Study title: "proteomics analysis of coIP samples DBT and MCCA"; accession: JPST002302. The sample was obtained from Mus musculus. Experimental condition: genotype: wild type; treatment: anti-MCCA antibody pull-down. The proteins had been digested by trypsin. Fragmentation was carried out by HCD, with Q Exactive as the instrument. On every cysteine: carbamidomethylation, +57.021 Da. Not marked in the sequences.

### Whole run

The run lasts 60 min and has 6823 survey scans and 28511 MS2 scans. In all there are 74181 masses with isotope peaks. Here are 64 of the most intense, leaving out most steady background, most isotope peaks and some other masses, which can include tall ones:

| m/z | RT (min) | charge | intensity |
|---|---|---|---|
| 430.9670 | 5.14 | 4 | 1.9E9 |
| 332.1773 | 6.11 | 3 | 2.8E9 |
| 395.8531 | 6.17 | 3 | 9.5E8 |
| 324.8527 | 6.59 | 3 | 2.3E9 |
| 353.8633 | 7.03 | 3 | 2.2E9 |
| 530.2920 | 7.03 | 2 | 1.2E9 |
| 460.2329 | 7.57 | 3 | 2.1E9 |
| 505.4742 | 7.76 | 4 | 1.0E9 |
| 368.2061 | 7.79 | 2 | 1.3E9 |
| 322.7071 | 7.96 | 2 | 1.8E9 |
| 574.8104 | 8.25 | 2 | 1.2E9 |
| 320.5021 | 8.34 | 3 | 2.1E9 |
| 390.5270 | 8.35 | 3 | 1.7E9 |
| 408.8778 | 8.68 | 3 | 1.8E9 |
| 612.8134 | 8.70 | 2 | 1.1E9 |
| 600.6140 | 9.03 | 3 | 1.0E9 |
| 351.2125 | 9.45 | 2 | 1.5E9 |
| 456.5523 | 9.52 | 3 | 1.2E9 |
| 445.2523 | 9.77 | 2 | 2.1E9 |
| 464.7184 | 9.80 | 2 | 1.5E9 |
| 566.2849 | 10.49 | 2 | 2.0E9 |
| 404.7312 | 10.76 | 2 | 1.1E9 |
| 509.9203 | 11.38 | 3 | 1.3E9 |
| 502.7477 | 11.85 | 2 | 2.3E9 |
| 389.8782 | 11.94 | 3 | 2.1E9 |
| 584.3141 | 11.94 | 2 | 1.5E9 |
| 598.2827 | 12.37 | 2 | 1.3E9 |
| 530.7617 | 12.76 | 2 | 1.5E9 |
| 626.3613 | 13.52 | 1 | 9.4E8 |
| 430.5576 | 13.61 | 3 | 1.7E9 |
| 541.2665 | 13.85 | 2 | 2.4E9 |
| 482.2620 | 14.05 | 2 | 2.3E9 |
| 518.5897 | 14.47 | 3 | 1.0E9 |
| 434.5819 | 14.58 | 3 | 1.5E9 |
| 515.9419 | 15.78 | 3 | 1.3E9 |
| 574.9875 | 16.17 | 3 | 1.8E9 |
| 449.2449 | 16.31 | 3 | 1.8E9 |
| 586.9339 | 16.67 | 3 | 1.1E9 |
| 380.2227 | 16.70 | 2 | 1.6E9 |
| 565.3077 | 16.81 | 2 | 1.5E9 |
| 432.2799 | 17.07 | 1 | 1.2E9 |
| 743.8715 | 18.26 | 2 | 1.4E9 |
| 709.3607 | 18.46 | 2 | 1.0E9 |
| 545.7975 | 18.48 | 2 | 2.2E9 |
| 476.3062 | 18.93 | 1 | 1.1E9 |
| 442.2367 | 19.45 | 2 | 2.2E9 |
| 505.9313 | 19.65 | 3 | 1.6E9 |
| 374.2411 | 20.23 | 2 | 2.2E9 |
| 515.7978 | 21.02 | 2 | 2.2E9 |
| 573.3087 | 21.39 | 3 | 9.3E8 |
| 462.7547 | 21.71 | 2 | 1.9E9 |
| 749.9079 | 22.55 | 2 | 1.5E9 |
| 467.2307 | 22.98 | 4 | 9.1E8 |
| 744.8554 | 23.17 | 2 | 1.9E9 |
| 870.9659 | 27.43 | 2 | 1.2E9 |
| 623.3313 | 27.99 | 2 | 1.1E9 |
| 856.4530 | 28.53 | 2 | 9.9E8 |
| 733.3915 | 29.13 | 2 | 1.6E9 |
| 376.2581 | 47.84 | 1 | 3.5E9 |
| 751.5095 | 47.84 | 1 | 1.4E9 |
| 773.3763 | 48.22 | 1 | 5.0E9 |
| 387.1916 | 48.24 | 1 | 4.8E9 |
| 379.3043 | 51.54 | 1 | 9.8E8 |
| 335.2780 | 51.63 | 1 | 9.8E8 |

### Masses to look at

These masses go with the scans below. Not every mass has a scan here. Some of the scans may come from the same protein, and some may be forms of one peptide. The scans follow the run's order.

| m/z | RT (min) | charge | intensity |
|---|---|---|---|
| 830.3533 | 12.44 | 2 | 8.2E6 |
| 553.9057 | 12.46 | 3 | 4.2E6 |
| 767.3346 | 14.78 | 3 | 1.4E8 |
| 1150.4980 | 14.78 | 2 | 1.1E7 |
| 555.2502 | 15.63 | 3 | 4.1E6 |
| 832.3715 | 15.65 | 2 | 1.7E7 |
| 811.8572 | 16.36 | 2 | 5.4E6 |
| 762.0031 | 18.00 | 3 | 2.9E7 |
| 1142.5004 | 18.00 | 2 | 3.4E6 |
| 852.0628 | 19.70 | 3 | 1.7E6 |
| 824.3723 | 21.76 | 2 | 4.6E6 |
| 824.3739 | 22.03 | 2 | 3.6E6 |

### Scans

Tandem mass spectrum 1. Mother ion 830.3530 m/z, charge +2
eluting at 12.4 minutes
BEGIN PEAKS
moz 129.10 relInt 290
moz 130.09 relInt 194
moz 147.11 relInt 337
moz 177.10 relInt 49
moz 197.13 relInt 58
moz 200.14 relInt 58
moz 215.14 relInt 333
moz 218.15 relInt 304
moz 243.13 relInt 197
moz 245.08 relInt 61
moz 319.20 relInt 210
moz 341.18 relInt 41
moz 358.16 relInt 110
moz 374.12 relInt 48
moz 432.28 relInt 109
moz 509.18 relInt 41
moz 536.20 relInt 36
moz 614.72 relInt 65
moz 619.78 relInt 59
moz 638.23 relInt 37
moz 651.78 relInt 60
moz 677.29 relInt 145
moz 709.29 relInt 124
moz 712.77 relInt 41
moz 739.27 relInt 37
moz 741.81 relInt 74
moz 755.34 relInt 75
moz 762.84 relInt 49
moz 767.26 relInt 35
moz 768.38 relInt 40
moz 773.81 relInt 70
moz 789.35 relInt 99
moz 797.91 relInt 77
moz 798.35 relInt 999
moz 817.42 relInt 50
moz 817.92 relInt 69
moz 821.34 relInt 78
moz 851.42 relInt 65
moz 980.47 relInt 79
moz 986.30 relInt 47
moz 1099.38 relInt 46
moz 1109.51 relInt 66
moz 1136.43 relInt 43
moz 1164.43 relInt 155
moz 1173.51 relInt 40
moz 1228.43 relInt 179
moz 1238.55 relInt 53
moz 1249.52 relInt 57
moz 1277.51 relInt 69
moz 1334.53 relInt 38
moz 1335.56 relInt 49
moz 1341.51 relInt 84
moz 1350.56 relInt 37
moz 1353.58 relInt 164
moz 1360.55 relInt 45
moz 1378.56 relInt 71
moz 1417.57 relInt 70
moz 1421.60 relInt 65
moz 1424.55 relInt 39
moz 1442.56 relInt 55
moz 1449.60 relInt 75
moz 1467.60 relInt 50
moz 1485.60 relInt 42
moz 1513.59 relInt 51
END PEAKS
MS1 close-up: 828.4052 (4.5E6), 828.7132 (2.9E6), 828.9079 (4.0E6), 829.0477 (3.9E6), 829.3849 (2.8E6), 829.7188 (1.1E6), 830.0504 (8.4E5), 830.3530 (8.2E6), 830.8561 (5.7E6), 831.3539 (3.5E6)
Sequences that fit:
* LEDEEEM(ox)NAELTAK + a sodium ion in place of a proton (+21.982 Da) (site open) (90%)
Fragment ions: {"798.35": "prec-CH4SO++", "147.11": "y1", "215.14": "a2", "218.15": "y2", "129.10": "y1-H2O", "319.20": "y3", "243.13": "b2", "130.09": "y1-NH3", "1228.43": "b10", "1353.58": "y12-CH4SO", "1164.43": "b10-CH4SO", "677.29": "y12-CH4SO++", "709.29": "y12++", "358.16": "b3", "432.28": "y4", "1341.51": "b11", "980.47": "y9-CH4SO", "821.34": "prec-H2O++", "1449.60": "b13-CH4SO", "741.81": "y13-CH4SO++", "1378.56": "b12-CH4SO", "1417.57": "y12", "773.81": "y13++", "1277.51": "b11-CH4SO", "1109.51": "y10-CH4SO", "245.08": "int. ED", "651.78": "y11++", "619.78": "y11-CH4SO++", "200.14": "y2-H2O", "1442.56": "b12", "1238.55": "y11-CH4SO", "1513.59": "b13", "374.12": "int. EDE", "1099.38": "b9", "1485.60": "a13", "1173.51": "y10", "1424.55": "b12-H2O", "739.27": "a6", "767.26": "b6"}

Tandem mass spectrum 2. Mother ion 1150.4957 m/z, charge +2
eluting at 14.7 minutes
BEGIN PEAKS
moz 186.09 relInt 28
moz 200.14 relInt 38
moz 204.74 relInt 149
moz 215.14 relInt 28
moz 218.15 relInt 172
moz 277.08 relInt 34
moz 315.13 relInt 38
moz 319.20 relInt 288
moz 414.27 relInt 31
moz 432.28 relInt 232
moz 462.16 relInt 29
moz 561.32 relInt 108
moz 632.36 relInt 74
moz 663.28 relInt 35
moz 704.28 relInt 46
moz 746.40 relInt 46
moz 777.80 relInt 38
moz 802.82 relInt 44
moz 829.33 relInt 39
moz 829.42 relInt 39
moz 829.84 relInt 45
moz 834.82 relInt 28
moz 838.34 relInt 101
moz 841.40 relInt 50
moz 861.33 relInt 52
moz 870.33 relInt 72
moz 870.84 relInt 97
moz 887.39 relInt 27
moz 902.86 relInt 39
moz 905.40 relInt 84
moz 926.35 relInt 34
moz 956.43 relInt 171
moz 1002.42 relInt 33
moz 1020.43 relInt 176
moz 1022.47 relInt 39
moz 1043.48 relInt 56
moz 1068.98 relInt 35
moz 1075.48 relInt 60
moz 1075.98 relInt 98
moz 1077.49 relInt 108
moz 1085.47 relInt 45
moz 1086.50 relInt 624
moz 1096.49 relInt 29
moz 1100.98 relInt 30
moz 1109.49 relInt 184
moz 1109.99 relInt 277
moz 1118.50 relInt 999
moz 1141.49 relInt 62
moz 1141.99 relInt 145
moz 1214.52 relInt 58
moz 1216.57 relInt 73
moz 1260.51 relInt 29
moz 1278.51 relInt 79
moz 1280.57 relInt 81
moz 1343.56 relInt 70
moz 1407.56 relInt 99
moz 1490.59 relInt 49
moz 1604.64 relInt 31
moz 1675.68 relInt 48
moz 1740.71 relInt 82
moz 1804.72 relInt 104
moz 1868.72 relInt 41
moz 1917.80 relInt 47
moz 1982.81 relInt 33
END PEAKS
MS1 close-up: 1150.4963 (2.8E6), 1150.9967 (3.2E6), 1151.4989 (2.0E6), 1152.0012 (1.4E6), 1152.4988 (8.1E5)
Relative to scan 1, the neutral mass is about 640.29 Da heavier. Shared peaks include that scan's y2, y3 and y4. Shifted by that mass: that scan's b6 to 1407.56 (b11 here), b10 to 1868.72 (b15 here).
Sequences that fit:
* EM(ox)TERLEDEEEM(ox)NAELTAK (99%)
Fragment ions: {"1118.50": "prec-CH4SO++", "319.20": "y3", "432.28": "y4", "1020.43": "b8", "218.15": "y2", "956.43": "b8-CH4SO", "1141.99": "prec-NH3++", "561.32": "y5", "1804.72": "b15-CH4SO", "1407.56": "b11", "870.84": "b14++ 13C", "905.40": "b7", "1280.57": "y11", "1278.51": "b10", "632.36": "y6", "1216.57": "y11-CH4SO", "870.33": "b14++", "1343.56": "b11-CH4SO", "1141.49": "prec-H2O++", "1214.52": "b10-CH4SO", "861.33": "b14-H2O++", "841.40": "b7-CH4SO", "1490.59": "b12-CH4SO", "1675.68": "b14-CH4SO", "1917.80": "b16-CH4SO", "746.40": "y7", "704.28": "b11++", "1085.47": "b9-CH4SO", "1868.72": "b15", "1022.47": "y9", "315.13": "int. NAE", "777.80": "b12++", "200.14": "y2-H2O", "663.28": "b5", "926.35": "b15-NH3++", "277.08": "b2", "1002.42": "b8-H2O", "1604.64": "b13-CH4SO", "414.27": "y4-H2O", "1260.51": "b10-H2O", "462.16": "int. EM(ox)NA", "834.82": "b13++", "887.39": "b7-H2O"}

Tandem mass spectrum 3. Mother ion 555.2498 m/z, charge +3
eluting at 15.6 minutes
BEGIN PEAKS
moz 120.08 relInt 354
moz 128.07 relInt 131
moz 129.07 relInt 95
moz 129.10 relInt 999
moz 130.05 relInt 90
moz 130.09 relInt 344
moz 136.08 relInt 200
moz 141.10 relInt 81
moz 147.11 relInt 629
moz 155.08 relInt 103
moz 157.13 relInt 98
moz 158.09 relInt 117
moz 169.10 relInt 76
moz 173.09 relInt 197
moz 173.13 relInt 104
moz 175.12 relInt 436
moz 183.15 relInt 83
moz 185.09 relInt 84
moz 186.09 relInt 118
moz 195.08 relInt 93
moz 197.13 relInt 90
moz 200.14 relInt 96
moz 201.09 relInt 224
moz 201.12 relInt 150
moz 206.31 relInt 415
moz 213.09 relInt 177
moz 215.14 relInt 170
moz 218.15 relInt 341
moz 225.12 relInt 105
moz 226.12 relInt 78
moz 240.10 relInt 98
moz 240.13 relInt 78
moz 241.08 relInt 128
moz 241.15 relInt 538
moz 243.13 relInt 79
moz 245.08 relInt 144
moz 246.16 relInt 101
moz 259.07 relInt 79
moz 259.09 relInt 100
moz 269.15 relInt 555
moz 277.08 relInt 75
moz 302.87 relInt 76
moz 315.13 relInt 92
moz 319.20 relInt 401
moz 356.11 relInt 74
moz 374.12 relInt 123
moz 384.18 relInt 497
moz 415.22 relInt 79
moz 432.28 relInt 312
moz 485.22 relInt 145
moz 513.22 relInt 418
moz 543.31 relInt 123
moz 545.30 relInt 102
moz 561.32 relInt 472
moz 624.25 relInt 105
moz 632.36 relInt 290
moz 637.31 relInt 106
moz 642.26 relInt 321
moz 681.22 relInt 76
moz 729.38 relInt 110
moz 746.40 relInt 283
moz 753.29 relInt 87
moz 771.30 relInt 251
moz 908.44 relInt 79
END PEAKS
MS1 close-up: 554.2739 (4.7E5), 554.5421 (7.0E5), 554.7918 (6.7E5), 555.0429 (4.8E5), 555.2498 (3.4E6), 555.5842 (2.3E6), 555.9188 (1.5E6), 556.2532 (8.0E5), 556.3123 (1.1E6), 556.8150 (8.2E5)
Against scan 1, the neutral mass is about 4.04 Da heavier. Recurring here: that scan's y1, y2, y3 and y4. Shifted by that mass: scan 1's b6 to 771.30.
Sequences that fit:
* (+26)-LEDEEEM(ox)NAELTAK (90%)
Fragment ions: {"129.10": "y1-H2O", "147.11": "y1", "269.15": "b2", "241.15": "a2", "384.18": "b3", "561.32": "y5", "513.22": "b4", "319.20": "y3", "130.09": "y1-NH3", "218.15": "y2", "642.26": "b5", "432.28": "y4", "632.36": "y6", "746.40": "y7", "771.30": "b6", "201.09": "int. AE", "173.09": "int. TA", "215.14": "int. LT", "201.12": "y2-NH3", "485.22": "a4", "245.08": "int. ED", "241.08": "int. EE-H2O", "374.12": "int. EDE", "543.31": "y5-H2O", "186.09": "int. NA", "158.09": "int. NA-CO", "729.38": "y7-NH3", "624.25": "b5-H2O", "225.12": "int. EL-H2O", "155.08": "int. TA-H2O", "259.09": "int. EE", "200.14": "y2-H2O", "315.13": "int. NAE", "197.13": "int. LT-H2O", "753.29": "b6-H2O", "259.07": "int. EM(ox)-H2O", "243.13": "int. EL", "277.08": "int. EM(ox)", "356.11": "int. EDE-H2O"}

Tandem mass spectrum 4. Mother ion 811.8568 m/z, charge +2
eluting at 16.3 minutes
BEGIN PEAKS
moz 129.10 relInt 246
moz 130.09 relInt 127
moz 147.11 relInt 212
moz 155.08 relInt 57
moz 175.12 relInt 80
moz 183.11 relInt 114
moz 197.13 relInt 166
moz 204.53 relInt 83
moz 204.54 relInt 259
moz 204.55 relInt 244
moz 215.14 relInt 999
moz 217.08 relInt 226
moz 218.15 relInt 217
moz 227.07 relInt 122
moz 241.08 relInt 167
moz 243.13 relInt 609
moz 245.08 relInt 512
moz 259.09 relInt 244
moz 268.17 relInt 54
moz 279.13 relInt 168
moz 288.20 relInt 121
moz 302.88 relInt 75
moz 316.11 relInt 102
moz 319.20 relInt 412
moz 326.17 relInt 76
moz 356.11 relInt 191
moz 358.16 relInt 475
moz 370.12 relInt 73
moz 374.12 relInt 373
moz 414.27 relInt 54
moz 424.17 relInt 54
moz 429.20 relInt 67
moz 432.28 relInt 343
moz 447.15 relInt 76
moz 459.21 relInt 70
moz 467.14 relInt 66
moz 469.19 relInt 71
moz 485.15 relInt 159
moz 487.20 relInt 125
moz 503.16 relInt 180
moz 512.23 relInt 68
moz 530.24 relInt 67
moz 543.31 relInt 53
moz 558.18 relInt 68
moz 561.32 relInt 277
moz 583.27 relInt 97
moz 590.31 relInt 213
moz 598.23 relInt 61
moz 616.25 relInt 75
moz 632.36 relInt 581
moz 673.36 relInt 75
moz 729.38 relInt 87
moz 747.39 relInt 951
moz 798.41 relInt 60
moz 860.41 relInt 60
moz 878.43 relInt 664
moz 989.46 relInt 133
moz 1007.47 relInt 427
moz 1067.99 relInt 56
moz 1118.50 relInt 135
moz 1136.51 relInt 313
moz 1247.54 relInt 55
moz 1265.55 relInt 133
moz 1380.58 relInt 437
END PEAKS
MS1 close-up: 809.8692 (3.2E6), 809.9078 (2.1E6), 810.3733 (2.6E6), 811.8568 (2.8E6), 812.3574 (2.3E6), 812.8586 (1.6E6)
Compared with scan 1, this peptide measures about 36.99 Da lighter. Shared peaks include scan 1's b2, b3, y1, y2, y3 and y4. Shifted by that mass: scan 1's y10 to 1136.51, y12 to 1380.58.
Sequences that fit:
* LEDEEEMN(deam)AELTAK (99%)
Fragment ions: {"215.14": "a2", "747.39": "y7", "878.43": "y8", "243.13": "b2", "632.36": "y6", "245.08": "int. ED", "358.16": "b3", "1380.58": "y12", "1007.47": "y9", "319.20": "y3", "374.12": "int. EDE", "432.28": "y4", "1136.51": "y10", "561.32": "y5", "129.10": "y1-H2O", "259.09": "int. EE", "217.08": "int. ED-CO", "218.15": "y2", "147.11": "y1", "356.11": "int. EDE-H2O", "503.16": "int. EDEE", "241.08": "int. EE-H2O", "1118.50": "y10-H2O", "1265.55": "y11", "989.46": "y9-H2O", "130.09": "y1-NH3", "487.20": "b4", "227.07": "int. ED-H2O", "316.11": "int. N(deam)AE", "729.38": "y7-H2O", "447.15": "int. EMN(deam)A", "616.25": "b5", "469.19": "b4-H2O", "459.21": "a4", "429.20": "int. N(deam)AEL", "598.23": "b5-H2O", "860.41": "y8-H2O", "1247.54": "y11-H2O", "414.27": "y4-H2O", "543.31": "y5-H2O"}

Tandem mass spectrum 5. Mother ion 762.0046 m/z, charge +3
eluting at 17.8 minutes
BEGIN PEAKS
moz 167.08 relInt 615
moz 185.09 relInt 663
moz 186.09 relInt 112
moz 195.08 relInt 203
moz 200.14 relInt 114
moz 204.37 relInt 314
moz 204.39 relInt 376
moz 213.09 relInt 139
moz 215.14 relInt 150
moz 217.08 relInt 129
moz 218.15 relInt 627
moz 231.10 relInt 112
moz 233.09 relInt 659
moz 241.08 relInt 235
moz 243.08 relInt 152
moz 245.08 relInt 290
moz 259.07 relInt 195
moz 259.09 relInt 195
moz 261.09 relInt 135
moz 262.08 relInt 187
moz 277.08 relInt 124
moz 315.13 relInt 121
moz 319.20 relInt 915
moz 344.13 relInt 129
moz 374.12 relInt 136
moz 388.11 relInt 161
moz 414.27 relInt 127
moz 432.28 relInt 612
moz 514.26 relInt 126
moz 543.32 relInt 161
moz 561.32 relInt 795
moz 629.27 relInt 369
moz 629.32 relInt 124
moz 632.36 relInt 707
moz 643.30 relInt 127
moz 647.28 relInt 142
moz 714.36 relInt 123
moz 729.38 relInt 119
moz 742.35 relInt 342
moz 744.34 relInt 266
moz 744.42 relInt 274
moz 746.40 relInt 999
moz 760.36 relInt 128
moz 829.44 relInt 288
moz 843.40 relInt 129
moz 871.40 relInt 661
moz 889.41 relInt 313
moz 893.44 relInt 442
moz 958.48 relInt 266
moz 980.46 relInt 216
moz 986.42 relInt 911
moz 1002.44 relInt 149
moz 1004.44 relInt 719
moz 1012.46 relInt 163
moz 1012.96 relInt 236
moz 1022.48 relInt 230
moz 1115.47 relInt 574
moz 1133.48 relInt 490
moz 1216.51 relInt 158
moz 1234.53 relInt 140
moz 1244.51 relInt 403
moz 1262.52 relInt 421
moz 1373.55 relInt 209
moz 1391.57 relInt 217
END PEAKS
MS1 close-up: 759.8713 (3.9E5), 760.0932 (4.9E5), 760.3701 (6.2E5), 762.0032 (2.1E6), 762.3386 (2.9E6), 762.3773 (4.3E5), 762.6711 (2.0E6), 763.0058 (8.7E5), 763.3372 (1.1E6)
Compared with scan 2, this peptide measures about 15.98 Da lighter. Shared peaks include scan 2's y2, y3, y4, y5, y6, y7 and y9. Moved by the same mass: scan 2's b5 to 647.28, b7 to 889.41, b8 to 1004.44, b10 to 1262.52, b11 to 1391.57.
Sequences that fit:
* EMTERLEDEEEM(ox)NAELTAK (99%)
Fragment ions: {"746.40": "y7", "319.20": "y3", "986.42": "b8-H2O", "561.32": "y5", "1004.44": "b8", "632.36": "y6", "871.40": "b7-H2O", "233.09": "a2", "218.15": "y2", "432.28": "y4", "1115.47": "b9-H2O", "1133.48": "b9", "893.44": "y8", "1262.52": "b10", "1244.51": "b10-H2O", "629.27": "b5-H2O", "742.35": "b6-H2O", "889.41": "b7", "245.08": "int. ED", "829.44": "y8-CH4SO", "958.48": "y9-CH4SO", "1012.96": "y17++ 13C", "241.08": "int. EE-H2O", "1022.48": "y9", "1391.57": "b11", "980.46": "y17-CH4SO++", "1373.55": "b11-H2O", "259.09": "int. EE", "259.07": "int. EM(ox)-H2O", "262.08": "int. M(ox)N", "1012.46": "y17++", "543.32": "y5-H2O", "243.08": "b2-H2O", "215.14": "int. LT", "647.28": "b5", "1234.53": "a10", "213.09": "int. TE-H2O", "374.12": "int. EDE", "261.09": "b2", "217.08": "int. ED-CO", "344.13": "b3-H2O", "760.36": "b6", "414.27": "y4-H2O", "514.26": "int. RLED", "277.08": "int. EM(ox)", "315.13": "int. NAE", "729.38": "y7-NH3", "200.14": "y2-H2O", "186.09": "int. NA", "231.10": "int. TE"}

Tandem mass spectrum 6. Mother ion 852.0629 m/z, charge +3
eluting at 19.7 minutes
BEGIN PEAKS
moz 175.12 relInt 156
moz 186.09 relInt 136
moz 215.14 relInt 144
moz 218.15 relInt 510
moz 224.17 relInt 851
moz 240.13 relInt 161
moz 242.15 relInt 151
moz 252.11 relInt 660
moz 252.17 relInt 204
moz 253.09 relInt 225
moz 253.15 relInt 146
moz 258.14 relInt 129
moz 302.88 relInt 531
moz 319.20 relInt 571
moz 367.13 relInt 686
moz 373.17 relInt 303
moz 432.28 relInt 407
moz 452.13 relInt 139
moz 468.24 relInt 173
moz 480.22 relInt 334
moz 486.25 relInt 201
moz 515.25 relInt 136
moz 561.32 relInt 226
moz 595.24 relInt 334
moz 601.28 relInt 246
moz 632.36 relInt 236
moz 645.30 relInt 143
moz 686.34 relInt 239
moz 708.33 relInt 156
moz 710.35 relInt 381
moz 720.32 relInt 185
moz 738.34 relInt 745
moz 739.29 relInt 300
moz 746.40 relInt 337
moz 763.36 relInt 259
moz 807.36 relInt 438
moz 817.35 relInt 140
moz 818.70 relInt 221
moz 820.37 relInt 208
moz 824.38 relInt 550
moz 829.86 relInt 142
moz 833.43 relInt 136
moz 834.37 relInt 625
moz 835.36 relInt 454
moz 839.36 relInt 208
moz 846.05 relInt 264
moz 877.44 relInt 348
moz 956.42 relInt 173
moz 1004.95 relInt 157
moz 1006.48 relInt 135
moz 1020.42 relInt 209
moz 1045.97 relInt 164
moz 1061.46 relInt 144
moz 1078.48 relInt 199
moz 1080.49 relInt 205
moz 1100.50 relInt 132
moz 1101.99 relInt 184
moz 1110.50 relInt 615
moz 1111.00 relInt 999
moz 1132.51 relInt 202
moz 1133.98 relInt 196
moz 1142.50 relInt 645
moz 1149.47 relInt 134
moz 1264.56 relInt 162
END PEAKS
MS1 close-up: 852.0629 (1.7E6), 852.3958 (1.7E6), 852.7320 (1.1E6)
Sequences that fit:
* VK(carb)EM(ox)TERLEDEEEMNAELTAK (45%)
* (carb)-VKEM(ox)TERLEDEEEMNAELTAK (40%)
* another sequence or form (15%)
Fragment ions (first sequence): {"1111.00": "y19-CH4SO++ 13C", "1142.50": "y19++", "1110.50": "y19-CH4SO++", "319.20": "y3", "218.15": "y2", "432.28": "y4", "877.44": "y8", "746.40": "y7", "846.05": "prec-H2O+++", "632.36": "y6", "561.32": "y5", "839.36": "b13++", "1133.98": "y19-NH3++", "1264.56": "y11", "515.25": "b8-NH3++", "1006.48": "y9"}

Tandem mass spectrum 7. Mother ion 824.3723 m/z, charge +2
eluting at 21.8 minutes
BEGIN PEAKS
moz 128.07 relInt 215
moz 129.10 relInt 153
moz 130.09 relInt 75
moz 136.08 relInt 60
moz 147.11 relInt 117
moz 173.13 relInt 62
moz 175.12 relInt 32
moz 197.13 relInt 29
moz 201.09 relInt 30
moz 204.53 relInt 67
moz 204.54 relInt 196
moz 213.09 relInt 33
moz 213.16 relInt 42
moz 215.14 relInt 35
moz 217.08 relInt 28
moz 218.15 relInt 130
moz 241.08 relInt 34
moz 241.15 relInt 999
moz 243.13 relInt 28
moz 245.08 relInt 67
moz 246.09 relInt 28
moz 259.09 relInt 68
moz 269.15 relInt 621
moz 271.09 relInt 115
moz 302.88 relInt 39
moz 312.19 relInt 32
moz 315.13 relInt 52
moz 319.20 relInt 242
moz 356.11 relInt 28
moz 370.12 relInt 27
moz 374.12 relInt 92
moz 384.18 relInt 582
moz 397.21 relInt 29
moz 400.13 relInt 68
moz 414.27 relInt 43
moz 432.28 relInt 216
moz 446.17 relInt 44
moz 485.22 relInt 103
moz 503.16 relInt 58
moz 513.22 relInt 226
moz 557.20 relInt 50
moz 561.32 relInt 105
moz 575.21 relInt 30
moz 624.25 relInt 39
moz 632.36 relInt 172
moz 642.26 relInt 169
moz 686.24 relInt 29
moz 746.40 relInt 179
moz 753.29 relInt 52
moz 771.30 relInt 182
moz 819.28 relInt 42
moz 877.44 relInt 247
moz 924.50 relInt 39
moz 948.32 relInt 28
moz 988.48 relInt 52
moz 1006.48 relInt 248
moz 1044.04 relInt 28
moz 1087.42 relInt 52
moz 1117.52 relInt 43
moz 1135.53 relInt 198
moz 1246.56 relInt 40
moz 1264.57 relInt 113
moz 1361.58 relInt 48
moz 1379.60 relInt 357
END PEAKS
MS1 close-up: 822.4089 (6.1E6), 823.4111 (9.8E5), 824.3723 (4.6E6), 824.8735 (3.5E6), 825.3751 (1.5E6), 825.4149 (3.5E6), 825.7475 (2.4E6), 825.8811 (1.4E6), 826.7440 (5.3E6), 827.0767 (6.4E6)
Compared with scan 3, the neutral mass is about 16.00 Da lighter. The peaks in common include that scan's b6, y1, y2, y3, y4, y5, y6 and y7.
Sequences that fit:
* (+26)-LEDEEEMNAELTAK (80%)
* another sequence or form (20%)
Fragment ions: {"241.15": "a2", "269.15": "b2", "384.18": "b3", "1379.60": "y12", "1006.48": "y9", "877.44": "y8", "319.20": "y3", "513.22": "b4", "432.28": "y4", "1135.53": "y10", "771.30": "b6", "746.40": "y7", "632.36": "y6", "642.26": "b5", "129.10": "y1-H2O", "218.15": "y2", "147.11": "y1", "1264.57": "y11", "561.32": "y5", "485.22": "a4", "374.12": "int. EDE", "130.09": "y1-NH3", "259.09": "int. EE", "245.08": "int. ED", "503.16": "int. EDEE", "988.48": "y9-H2O", "1087.42": "b9", "753.29": "b6-H2O", "315.13": "int. NAE", "1361.58": "y12-H2O", "446.17": "int. EMNA", "1117.52": "y10-H2O", "414.27": "y4-H2O", "1246.56": "y11-H2O", "624.25": "b5-H2O", "215.14": "int. LT", "241.08": "int. EE-H2O", "201.09": "int. AE", "197.13": "int. LT-H2O", "217.08": "int. ED-CO", "246.09": "int. MN", "356.11": "int. EDE-H2O", "243.13": "int. EL"}

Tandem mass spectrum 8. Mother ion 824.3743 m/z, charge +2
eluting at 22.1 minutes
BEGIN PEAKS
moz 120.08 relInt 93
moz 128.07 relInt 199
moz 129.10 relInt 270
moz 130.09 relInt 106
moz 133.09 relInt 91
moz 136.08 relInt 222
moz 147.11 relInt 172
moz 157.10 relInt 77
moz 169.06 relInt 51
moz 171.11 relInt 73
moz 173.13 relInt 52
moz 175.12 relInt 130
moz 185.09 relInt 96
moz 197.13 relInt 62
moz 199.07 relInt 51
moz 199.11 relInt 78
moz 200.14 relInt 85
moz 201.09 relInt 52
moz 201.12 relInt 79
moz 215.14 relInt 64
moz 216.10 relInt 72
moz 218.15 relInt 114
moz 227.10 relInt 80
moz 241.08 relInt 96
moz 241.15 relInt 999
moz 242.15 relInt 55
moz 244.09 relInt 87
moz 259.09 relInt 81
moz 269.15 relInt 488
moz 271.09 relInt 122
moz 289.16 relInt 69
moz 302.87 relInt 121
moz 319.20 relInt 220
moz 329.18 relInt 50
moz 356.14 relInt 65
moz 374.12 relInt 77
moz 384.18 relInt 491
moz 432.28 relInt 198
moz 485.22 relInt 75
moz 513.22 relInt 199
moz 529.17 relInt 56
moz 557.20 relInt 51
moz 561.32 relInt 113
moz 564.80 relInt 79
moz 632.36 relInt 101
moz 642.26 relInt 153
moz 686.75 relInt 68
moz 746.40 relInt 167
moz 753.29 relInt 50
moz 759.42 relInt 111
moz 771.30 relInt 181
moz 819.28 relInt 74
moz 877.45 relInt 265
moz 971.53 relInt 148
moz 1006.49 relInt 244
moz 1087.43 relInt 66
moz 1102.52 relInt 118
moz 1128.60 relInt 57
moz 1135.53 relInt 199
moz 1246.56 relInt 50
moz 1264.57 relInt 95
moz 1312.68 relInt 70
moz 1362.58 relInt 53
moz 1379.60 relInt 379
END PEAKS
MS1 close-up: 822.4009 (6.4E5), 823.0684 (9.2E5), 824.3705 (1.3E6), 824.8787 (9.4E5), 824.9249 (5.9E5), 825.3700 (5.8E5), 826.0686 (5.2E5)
Compared with scan 3, this peptide measures about 15.99 Da lighter. Recurring here: that scan's b6, y1, y2, y3, y4, y5, y6 and y7.
Sequences that fit:
* (+26)-LEDEEEMNAELTAK (85%)
* another sequence or form (15%)
Fragment ions: {"241.15": "a2", "384.18": "b3", "269.15": "b2", "1379.60": "y12", "129.10": "y1-H2O", "877.45": "y8", "1006.49": "y9", "319.20": "y3", "513.22": "b4", "1135.53": "y10", "432.28": "y4", "771.30": "b6", "147.11": "y1", "746.40": "y7", "642.26": "b5", "218.15": "y2", "561.32": "y5", "130.09": "y1-NH3", "632.36": "y6", "241.08": "int. EE-H2O", "1264.57": "y11", "200.14": "y2-H2O", "259.09": "int. EE", "201.12": "y2-NH3", "374.12": "int. EDE", "485.22": "a4", "1087.43": "b9", "215.14": "int. LT", "197.13": "int. LT-H2O", "1362.58": "y12-NH3", "201.09": "int. AE", "753.29": "b6-H2O", "1246.56": "y11-H2O"}

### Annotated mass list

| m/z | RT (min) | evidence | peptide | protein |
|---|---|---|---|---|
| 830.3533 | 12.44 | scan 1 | LEDEEEM(ox)NAELTAK + a sodium ion in place of a proton (+21.982 Da) (site open) | Myh6 (or a close relative) |
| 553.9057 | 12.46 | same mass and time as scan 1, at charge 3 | LEDEEEM(ox)NAELTAK plus a sodium ion in place of a proton (+21.982 Da), site not determined | Myh6 (or a close relative) |
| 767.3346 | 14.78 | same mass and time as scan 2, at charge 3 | EM(ox)TERLEDEEEM(ox)NAELTAK | Myh6 (or a close relative) |
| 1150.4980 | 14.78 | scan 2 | EM(ox)TERLEDEEEM(ox)NAELTAK | Myh6 (or a close relative) |
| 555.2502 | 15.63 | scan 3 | (+26)-LEDEEEM(ox)NAELTAK | Myh6 (or a close relative) |
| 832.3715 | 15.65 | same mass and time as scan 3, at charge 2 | (+26)-LEDEEEM(ox)NAELTAK | Myh6 (or a close relative) |
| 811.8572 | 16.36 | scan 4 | LEDEEEMN(deam)AELTAK | Myh6 (or a close relative) |
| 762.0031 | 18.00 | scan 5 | EMTERLEDEEEM(ox)NAELTAK | Myh6 (or a close relative) |
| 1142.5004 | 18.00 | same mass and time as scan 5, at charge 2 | EMTERLEDEEEM(ox)NAELTAK | Myh6 (or a close relative) |
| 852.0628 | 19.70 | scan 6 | VK(carb)EM(ox)TERLEDEEEMNAELTAK (site uncertain) | Myh6 (or a close relative) |
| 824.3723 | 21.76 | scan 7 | (+26)-LEDEEEMNAELTAK (uncertain) | Myh6 (or a close relative), if the peptide is right |
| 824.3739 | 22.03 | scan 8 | (+26)-LEDEEEMNAELTAK | Myh6 (or a close relative) |

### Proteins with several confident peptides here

- Scans 1, 2, 3, 4, 5, 6 and 8: 3 peptides of Myosin-6 (Myh6, Q02566). These scans cover residues 921-941 of its 1938 residues. Each could also come from a close relative. Scan 7 may belong here too.